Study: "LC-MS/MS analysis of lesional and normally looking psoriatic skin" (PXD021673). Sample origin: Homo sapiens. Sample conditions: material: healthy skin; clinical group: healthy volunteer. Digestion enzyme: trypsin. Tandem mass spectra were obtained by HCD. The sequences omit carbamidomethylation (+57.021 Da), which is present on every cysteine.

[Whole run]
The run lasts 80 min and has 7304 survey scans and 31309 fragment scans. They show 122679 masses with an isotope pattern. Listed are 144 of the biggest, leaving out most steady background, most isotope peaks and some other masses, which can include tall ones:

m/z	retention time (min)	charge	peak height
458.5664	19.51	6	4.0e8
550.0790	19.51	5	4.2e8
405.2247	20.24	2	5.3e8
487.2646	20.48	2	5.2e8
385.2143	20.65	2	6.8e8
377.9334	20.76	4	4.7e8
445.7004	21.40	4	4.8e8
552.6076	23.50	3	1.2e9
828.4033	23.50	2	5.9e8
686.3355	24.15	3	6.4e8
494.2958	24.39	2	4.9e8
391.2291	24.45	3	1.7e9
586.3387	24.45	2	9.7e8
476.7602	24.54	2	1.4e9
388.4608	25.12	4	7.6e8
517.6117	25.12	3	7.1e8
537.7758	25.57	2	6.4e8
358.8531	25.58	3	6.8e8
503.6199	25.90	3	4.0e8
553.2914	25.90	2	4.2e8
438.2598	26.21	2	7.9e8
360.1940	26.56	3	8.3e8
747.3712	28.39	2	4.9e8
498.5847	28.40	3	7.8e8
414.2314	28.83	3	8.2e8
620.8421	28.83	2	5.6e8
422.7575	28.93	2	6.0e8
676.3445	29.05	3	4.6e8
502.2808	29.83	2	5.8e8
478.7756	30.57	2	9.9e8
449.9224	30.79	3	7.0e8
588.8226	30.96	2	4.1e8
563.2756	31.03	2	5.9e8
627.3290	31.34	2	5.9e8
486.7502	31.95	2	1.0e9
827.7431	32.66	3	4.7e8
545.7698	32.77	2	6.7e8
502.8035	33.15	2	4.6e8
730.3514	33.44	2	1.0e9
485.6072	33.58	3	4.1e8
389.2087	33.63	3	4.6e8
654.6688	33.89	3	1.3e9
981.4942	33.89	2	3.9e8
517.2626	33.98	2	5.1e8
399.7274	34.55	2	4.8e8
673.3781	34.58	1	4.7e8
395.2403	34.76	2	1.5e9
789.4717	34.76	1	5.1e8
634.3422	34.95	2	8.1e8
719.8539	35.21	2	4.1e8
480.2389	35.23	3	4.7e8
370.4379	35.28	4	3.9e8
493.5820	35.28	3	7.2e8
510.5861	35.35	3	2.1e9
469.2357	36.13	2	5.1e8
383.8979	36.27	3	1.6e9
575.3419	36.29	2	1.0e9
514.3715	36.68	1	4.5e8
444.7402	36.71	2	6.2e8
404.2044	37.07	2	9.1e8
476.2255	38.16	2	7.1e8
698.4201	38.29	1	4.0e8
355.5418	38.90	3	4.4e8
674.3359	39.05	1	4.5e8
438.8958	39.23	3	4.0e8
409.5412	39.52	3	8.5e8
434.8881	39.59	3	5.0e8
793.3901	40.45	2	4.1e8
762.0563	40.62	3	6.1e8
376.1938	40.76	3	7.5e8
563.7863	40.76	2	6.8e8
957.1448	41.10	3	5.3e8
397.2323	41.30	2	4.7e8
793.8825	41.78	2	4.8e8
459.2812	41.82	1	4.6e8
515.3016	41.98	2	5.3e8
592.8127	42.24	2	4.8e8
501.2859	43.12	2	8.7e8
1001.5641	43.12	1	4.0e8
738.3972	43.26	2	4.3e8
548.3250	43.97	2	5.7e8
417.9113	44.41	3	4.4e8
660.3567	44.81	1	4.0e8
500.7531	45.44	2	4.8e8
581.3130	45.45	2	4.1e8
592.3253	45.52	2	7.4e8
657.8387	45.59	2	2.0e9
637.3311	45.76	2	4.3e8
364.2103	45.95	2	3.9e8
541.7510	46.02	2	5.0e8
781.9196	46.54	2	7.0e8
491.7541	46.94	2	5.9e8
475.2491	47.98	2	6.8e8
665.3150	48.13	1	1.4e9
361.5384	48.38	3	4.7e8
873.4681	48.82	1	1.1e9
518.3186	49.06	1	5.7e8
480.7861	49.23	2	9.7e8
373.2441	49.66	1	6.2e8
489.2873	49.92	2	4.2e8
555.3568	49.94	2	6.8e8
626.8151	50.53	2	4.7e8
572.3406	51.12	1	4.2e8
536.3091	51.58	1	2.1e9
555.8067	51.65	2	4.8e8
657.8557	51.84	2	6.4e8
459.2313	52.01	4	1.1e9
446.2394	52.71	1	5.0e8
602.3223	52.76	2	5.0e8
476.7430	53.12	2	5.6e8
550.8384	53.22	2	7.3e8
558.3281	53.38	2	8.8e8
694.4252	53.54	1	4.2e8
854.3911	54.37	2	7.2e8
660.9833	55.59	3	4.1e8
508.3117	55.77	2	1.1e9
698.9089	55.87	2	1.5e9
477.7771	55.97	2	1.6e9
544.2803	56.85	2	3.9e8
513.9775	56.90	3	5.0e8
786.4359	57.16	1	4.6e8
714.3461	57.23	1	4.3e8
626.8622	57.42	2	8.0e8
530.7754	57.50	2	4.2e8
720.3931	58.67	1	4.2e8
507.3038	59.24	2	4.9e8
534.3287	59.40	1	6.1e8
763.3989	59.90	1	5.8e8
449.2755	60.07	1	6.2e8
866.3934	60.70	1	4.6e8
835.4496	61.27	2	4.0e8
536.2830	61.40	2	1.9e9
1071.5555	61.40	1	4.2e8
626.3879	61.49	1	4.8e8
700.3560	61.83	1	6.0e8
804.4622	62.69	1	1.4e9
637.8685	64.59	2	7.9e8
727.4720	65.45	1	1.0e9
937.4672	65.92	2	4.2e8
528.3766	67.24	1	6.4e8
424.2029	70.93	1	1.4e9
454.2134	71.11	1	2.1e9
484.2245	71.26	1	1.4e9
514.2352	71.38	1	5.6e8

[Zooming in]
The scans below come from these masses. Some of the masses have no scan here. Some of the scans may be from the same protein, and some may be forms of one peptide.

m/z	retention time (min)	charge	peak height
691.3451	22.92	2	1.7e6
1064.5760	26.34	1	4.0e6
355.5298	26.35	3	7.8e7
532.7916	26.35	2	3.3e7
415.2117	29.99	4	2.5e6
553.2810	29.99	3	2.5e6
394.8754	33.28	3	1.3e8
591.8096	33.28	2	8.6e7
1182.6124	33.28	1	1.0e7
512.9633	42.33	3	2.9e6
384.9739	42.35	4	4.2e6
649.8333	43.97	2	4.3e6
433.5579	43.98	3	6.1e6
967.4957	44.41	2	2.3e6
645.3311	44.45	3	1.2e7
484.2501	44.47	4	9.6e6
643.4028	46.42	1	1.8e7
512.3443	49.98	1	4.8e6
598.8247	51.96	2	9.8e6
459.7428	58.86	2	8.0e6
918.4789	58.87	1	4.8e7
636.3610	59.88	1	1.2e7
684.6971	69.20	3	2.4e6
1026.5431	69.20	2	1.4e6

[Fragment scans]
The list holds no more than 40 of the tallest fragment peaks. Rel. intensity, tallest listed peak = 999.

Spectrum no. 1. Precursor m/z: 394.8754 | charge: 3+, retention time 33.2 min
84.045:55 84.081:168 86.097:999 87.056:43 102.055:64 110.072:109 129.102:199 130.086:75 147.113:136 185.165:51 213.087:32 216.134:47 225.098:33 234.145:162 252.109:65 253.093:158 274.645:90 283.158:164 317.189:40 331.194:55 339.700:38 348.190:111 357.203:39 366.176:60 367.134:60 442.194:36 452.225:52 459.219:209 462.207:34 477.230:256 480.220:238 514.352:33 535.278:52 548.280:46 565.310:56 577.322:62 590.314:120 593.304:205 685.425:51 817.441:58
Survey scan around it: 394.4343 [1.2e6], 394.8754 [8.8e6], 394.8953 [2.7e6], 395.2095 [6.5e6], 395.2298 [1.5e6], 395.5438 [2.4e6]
Call: LDHNLLENSK
P(correct): 0.99
From: Lumican (LUM, P51884)
Ion assignments:
* 147.11 = y1
* 234.15 = y2
* 348.19 = y3
* 477.23 = y4
* 590.31 = y5
* 817.44 = y7
* 366.18 = b3
* 480.22 = b4
* 593.30 = b5
* 129.10 = y1-18
* 130.09 = y1-17
* 216.13 = y2-18
* 459.22 = y4-18
* 462.21 = b4-18
* 452.23 = a4
* 565.31 = a5
* 225.10 = int(DH-28)
* 252.11 = int(HN)
* 253.09 = int(DH)
* 367.13 = int(DHN)
* 84.05 = immonium E-18
* 84.08 = immonium K-17
* 86.10 = immonium L/I
* 87.06 = immonium N
* 102.06 = immonium E
* 110.07 = immonium H

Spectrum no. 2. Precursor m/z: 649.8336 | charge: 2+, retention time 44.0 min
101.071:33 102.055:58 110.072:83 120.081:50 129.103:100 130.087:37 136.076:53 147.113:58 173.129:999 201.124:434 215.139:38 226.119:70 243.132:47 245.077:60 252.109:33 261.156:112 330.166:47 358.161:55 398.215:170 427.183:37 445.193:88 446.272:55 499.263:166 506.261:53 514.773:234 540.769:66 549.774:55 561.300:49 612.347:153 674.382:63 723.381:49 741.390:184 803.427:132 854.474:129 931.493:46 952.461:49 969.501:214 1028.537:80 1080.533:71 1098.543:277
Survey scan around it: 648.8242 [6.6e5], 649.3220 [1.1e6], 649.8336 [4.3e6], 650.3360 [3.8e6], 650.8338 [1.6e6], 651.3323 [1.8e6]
Call: SLEDLQ(+0.98)LTHNK
P(correct): 0.99
From: Lumican (LUM, P51884)
Ion assignments:
* 147.11 = y1
* 261.16 = y2
* 398.22 = y3
* 499.26 = y4
* 612.35 = y5
* 741.39 = y6
* 854.47 = y7
* 969.50 = y8
* 1098.54 = y9
* 549.77 = y9^2
* 201.12 = b2
* 330.17 = b3
* 445.19 = b4
* 129.10 = y1-18
* 130.09 = y1-17
* 723.38 = y6-18
* 1080.53 = y9-18
* 540.77 = y9-18^2
* 427.18 = b4-18
* 173.13 = a2
* 215.14 = int(LT)
* 243.13 = int(LE)
* 245.08 = int(ED)
* 252.11 = int(HN)
* 358.16 = int(LED)
* 102.06 = immonium E
* 110.07 = immonium H

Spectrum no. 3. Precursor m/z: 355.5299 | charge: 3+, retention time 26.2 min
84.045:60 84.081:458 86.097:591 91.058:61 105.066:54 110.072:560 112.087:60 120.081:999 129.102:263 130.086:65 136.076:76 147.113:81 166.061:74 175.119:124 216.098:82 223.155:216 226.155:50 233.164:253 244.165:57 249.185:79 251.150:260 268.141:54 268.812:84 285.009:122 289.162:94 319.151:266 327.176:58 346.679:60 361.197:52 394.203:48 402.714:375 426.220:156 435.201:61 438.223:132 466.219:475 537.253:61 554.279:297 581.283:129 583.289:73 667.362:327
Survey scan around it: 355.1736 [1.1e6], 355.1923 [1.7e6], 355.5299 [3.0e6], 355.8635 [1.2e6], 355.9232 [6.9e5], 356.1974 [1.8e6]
Call: FIHLQHNR
P(correct): 0.99
From: Lumican (LUM, P51884)
Ion assignments:
* 175.12 = y1
* 289.16 = y2
* 426.22 = y3
* 554.28 = y4
* 667.36 = y5
* 402.71 = y6^2
* 268.81 = y6^3
* 537.25 = y4-17
* 394.20 = y6-17^2
* 233.16 = a2
* 223.16 = int(IH-28)
* 251.15 = int(IH)
* 84.05 = immonium Q-17
* 86.10 = immonium L/I
* 110.07 = immonium H
* 112.09 = immonium R-17
* 120.08 = immonium F

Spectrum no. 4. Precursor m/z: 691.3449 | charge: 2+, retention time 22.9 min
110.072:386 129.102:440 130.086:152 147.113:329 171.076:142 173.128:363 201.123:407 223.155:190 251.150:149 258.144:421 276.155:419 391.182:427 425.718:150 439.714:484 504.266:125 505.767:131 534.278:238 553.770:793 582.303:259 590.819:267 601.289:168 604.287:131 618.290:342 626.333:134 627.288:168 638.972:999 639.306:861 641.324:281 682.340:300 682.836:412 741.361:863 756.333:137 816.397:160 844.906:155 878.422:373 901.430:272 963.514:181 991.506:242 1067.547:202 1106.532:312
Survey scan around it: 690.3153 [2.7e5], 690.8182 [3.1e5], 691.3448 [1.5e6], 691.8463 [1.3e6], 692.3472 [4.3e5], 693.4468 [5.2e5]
Call: RNNQIDHIDEK
P(correct): 0.99
From: Lumican (LUM, P51884)
Ion assignments:
* 147.11 = y1
* 276.16 = y2
* 391.18 = y3
* 504.27 = y4
* 641.32 = y5
* 626.33 = b5
* 741.36 = b6
* 878.42 = b7
* 439.71 = b7^2
* 991.51 = b8
* 1106.53 = b9
* 553.77 = b9^2
* 618.29 = b10^2
* 129.10 = y1-18
* 130.09 = y1-17
* 258.14 = y2-18
* 604.29 = y10-18^2
* 963.51 = a8
* 682.34 = prec-18^2
* 682.84 = prec-17^2
* 223.16 = int(HI-28)
* 251.15 = int(HI)
* 110.07 = immonium H

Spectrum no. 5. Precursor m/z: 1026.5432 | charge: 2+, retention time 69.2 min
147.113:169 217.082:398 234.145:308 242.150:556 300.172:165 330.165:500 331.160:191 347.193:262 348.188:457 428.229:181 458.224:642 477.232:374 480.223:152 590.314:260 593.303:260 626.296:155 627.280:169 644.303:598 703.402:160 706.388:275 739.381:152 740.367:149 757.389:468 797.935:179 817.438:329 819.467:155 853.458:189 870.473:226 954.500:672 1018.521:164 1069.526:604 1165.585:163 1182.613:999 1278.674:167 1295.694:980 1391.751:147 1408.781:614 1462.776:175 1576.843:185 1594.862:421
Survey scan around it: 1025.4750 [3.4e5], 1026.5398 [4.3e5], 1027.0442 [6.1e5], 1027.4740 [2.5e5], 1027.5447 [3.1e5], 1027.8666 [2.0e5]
Relative to scan 1, this peptide measures about 869.47 Da heavier. Recurring here: scan 1's y1, y2, y3, y4, y5 and y7. Shifted by that mass: scan 1's b5 to 1462.78 (b12 here).
Call: TDLQWLILDHNLLENSK
P(correct): 0.99
From: Lumican (LUM, P51884)
Ion assignments:
* 147.11 = y1
* 234.15 = y2
* 348.19 = y3
* 477.23 = y4
* 590.31 = y5
* 703.40 = y6
* 817.44 = y7
* 954.50 = y8
* 1069.53 = y9
* 1182.61 = y10
* 1295.69 = y11
* 1408.78 = y12
* 1594.86 = y13
* 797.94 = y13^2
* 217.08 = b2
* 330.17 = b3
* 458.22 = b4
* 644.30 = b5
* 757.39 = b6
* 870.47 = b7
* 1462.78 = b12
* 331.16 = y3-17
* 1165.59 = y10-17
* 1278.67 = y11-17
* 1391.75 = y12-17
* 1576.84 = y13-18
* 626.30 = b5-18
* 627.28 = b5-17
* 739.38 = b6-18
* 740.37 = b6-17
* 242.15 = int(LQ)
* 300.17 = int(WL)
* 428.23 = int(LQW)
* 480.22 = int(LDHN)

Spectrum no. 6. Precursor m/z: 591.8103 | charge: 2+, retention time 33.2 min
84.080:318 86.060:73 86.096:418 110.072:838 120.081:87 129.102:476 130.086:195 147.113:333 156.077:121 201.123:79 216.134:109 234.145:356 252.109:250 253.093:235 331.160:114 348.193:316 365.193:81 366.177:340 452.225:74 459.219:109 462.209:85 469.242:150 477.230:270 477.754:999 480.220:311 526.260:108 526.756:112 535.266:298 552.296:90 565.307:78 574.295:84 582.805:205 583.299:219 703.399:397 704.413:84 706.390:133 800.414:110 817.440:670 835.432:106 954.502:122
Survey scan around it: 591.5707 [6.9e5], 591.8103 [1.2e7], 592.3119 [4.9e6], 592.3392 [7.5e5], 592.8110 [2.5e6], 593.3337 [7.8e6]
The same neutral mass as scan 1, at another charge and at about the same time. Recurring here: scan 1's b3, b4, y1, y2, y4 and y7.
Call: LDHNLLENSK
P(correct): 0.99
From: Lumican (LUM, P51884)
Ion assignments:
* 147.11 = y1
* 234.15 = y2
* 477.23 = y4
* 703.40 = y6
* 817.44 = y7
* 954.50 = y8
* 477.75 = y8^2
* 535.27 = y9^2
* 366.18 = b3
* 480.22 = b4
* 706.39 = b6
* 835.43 = b7
* 129.10 = y1-18
* 130.09 = y1-17
* 216.13 = y2-18
* 331.16 = y3-17
* 459.22 = y4-18
* 800.41 = y7-17
* 469.24 = y8-17^2
* 526.26 = y9-18^2
* 526.76 = y9-17^2
* 462.21 = b4-18
* 201.12 = a2
* 452.23 = a4
* 582.81 = prec-18^2
* 583.30 = prec-17^2
* 252.11 = int(HN)
* 253.09 = int(DH)
* 365.19 = int(HNL)
* 84.08 = immonium K-17
* 86.10 = immonium L/I
* 110.07 = immonium H

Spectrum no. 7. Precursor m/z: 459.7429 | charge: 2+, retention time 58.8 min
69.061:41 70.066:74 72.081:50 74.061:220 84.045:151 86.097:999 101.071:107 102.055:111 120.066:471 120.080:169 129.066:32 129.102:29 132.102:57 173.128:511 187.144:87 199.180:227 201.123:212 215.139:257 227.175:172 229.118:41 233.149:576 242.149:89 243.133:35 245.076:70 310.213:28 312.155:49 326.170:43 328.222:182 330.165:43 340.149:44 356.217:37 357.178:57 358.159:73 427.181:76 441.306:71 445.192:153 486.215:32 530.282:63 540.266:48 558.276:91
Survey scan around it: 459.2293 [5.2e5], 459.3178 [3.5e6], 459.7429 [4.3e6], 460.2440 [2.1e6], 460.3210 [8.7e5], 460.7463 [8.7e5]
Compared with scan 2, the neutral mass is about 380.18 Da lighter. Recurring here: scan 2's b2, b3 and b4.
Call: SLEDLQLT
P(correct): 0.99
From: Lumican (LUM, P51884)
Ion assignments:
* 120.07 = y1
* 233.15 = y2
* 201.12 = b2
* 330.17 = b3
* 445.19 = b4
* 558.28 = b5
* 102.06 = y1-18
* 215.14 = y2-18
* 312.16 = b3-18
* 427.18 = b4-18
* 540.27 = b5-18
* 173.13 = a2
* 530.28 = a5
* 229.12 = int(DL)
* 242.15 = int(LQ)
* 243.13 = int(LE)
* 245.08 = int(ED)
* 340.15 = int(LED-18)
* 357.18 = int(DLQ)
* 358.16 = int(LED)
* 74.06 = immonium T
* 84.05 = immonium E-18
* 86.10 = immonium L/I
* 101.07 = immonium Q

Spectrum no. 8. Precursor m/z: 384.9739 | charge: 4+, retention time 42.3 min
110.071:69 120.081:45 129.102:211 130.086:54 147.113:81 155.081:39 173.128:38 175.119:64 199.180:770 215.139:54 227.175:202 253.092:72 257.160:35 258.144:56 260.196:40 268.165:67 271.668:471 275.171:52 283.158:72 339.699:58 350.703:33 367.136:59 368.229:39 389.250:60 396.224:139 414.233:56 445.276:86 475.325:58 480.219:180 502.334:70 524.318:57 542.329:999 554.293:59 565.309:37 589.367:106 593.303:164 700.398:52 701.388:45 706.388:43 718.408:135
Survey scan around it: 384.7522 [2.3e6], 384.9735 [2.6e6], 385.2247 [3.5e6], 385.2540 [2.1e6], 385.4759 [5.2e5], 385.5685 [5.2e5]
Call: ILDHNLLENSKIK
P(correct): 0.99
From: Lumican (LUM, P51884)
Ion assignments:
* 147.11 = y1
* 260.20 = y2
* 475.33 = y4
* 589.37 = y5
* 718.41 = y6
* 227.18 = b2
* 593.30 = b5
* 706.39 = b6
* 129.10 = y1-18
* 130.09 = y1-17
* 700.40 = y6-18
* 701.39 = y6-17
* 350.70 = y6-18^2
* 199.18 = a2
* 565.31 = a5
* 367.14 = int(DHN)
* 480.22 = int(LDHN)
* 110.07 = immonium H

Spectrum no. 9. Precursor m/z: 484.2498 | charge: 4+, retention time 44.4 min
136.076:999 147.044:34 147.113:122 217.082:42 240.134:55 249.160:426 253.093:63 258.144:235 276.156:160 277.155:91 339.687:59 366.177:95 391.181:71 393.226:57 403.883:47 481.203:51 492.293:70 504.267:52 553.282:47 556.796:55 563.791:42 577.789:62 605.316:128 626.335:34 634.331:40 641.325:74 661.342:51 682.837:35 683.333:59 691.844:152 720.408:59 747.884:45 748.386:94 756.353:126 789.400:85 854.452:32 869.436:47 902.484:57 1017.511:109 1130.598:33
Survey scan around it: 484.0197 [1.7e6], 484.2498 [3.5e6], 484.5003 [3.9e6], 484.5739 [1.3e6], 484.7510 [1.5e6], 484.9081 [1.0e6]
Compared with scan 4, the neutral mass is about 552.29 Da heavier. Recurring here: that scan's y1, y2, y3, y4 and y5.
Call: YLYLRNNQIDHIDEK
P(correct): 0.99
From: Lumican (LUM, P51884)
Ion assignments:
* 147.11 = y1
* 276.16 = y2
* 391.18 = y3
* 504.27 = y4
* 641.33 = y5
* 756.35 = y6
* 869.44 = y7
* 747.88 = y12^2
* 553.28 = y13^3
* 277.16 = b2
* 258.14 = y2-18
* 682.84 = y11-17^2
* 249.16 = a2
* 253.09 = int(DH)
* 366.18 = int(IDH)
* 481.20 = int(DHID)
* 136.08 = immonium Y

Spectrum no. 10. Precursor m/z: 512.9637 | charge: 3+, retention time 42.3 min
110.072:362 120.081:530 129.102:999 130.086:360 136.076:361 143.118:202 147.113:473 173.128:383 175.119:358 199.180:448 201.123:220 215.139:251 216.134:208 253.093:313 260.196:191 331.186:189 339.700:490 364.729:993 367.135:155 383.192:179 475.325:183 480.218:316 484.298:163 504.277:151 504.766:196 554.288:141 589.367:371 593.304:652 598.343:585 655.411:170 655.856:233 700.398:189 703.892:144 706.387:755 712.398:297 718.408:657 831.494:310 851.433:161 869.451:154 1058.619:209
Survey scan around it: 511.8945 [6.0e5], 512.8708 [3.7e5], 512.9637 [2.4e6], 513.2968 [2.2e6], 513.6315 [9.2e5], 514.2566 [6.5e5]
The same neutral mass as scan 8, at another charge and at about the same time. The peaks in common include scan 8's b5, b6, y1, y2, y4, y5 and y6.
Call: ILDHNLLENSKIK
P(correct): 0.99
From: Lumican (LUM, P51884)
Ion assignments:
* 147.11 = y1
* 260.20 = y2
* 475.33 = y4
* 589.37 = y5
* 718.41 = y6
* 831.49 = y7
* 1058.62 = y9
* 598.34 = y10^2
* 655.86 = y11^2
* 712.40 = y12^2
* 593.30 = b5
* 706.39 = b6
* 129.10 = y1-18
* 130.09 = y1-17
* 700.40 = y6-18
* 703.89 = y12-17^2
* 199.18 = a2
* 216.13 = int(SK)
* 253.09 = int(DH)
* 367.14 = int(DHN)
* 480.22 = int(LDHN)
* 110.07 = immonium H

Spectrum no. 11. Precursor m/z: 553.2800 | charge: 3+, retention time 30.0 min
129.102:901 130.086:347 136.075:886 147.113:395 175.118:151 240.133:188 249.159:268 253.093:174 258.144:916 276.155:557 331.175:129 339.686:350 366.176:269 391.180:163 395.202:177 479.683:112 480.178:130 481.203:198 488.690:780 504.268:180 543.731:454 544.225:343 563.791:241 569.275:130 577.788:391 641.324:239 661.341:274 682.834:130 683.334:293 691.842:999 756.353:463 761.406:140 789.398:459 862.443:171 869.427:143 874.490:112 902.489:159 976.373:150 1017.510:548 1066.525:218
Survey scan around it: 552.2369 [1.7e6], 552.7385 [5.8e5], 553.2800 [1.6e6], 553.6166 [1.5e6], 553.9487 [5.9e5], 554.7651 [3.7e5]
Compared with scan 4, the neutral mass is about 276.14 Da heavier. The peaks in common include scan 4's y1, y2, y3, y4 and y5. Shifted by that mass, divided by the ion's charge: that scan's b5 to 902.49 (b7 here), b6 to 1017.51 (b8 here), b7^2 to 577.79 (b9^2 here), b9^2 to 691.84 (b11^2 here).
Call: YLRNNQIDHIDEK
P(correct): 0.99
From: Lumican (LUM, P51884)
Ion assignments:
* 147.11 = y1
* 276.16 = y2
* 391.18 = y3
* 504.27 = y4
* 641.32 = y5
* 756.35 = y6
* 869.43 = y7
* 661.34 = b5
* 331.18 = b5^2
* 789.40 = b6
* 395.20 = b6^2
* 902.49 = b7
* 1017.51 = b8
* 577.79 = b9^2
* 691.84 = b11^2
* 129.10 = y1-18
* 130.09 = y1-17
* 258.14 = y2-18
* 569.28 = b9-17^2
* 682.83 = b11-18^2
* 683.33 = b11-17^2
* 249.16 = a2
* 761.41 = a6
* 874.49 = a7
* 253.09 = int(DH)
* 366.18 = int(IDH)
* 481.20 = int(DHID)
* 136.08 = immonium Y

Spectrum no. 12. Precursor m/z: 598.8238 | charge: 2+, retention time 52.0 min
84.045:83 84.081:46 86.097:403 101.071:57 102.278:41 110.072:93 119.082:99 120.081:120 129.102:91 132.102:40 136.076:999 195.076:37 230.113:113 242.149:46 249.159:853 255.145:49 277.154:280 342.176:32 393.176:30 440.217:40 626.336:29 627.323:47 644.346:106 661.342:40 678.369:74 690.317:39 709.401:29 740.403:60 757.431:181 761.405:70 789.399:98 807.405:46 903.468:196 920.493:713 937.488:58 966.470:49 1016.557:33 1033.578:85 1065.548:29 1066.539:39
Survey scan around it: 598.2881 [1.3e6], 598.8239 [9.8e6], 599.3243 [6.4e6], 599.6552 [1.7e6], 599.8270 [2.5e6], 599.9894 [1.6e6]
Call: YLYLRNNQI
P(correct): 0.99
From: Lumican (LUM, P51884)
Ion assignments:
* 132.10 = y1
* 644.35 = y5
* 757.43 = y6
* 920.49 = y7
* 1033.58 = y8
* 277.15 = b2
* 440.22 = b3
* 709.40 = b5
* 937.49 = b7
* 1065.55 = b8
* 242.15 = y2-18
* 627.32 = y5-17
* 740.40 = y6-17
* 903.47 = y7-17
* 1016.56 = y8-17
* 249.16 = a2
* 84.05 = immonium Q-17
* 86.10 = immonium L/I
* 101.07 = immonium Q
* 136.08 = immonium Y

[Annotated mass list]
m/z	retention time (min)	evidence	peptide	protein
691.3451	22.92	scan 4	RNNQIDHIDEK	LUM
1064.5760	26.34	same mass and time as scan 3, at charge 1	FIHLQHNR	LUM
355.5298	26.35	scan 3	FIHLQHNR	LUM
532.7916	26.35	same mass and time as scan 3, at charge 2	FIHLQHNR	LUM
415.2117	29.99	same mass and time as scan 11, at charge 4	YLRNNQIDHIDEK	LUM
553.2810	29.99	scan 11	YLRNNQIDHIDEK	LUM
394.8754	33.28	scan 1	LDHNLLENSK	LUM
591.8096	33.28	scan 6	LDHNLLENSK	LUM
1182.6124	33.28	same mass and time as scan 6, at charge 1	LDHNLLENSK	LUM
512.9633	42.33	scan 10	ILDHNLLENSKIK	LUM
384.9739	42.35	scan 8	ILDHNLLENSKIK	LUM
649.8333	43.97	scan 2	SLEDLQ(+0.98)LTHNK	LUM
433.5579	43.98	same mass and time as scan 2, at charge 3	SLEDLQ(+0.98)LTHNK	LUM
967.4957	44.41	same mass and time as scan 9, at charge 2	YLYLRNNQIDHIDEK	LUM
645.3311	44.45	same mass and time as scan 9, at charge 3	YLYLRNNQIDHIDEK	LUM
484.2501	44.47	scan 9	YLYLRNNQIDHIDEK	LUM
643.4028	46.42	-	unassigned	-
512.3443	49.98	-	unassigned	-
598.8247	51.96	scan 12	YLYLRNNQI	LUM
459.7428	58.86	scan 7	SLEDLQLT	LUM
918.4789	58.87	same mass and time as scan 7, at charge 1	SLEDLQLT	LUM
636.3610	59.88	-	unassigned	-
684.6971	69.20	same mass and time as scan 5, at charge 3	TDLQWLILDHNLLENSK	LUM
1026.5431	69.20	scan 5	TDLQWLILDHNLLENSK	LUM

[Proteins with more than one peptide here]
- Scans 1, 2, 3, 4, 5, 6, 7, 8, 9, 10, 11 and 12: 10 peptides of Lumican (LUM, P51884). These scans cover residues 70-84, 90-108, 138-148 and 163-170 of its 338 residues.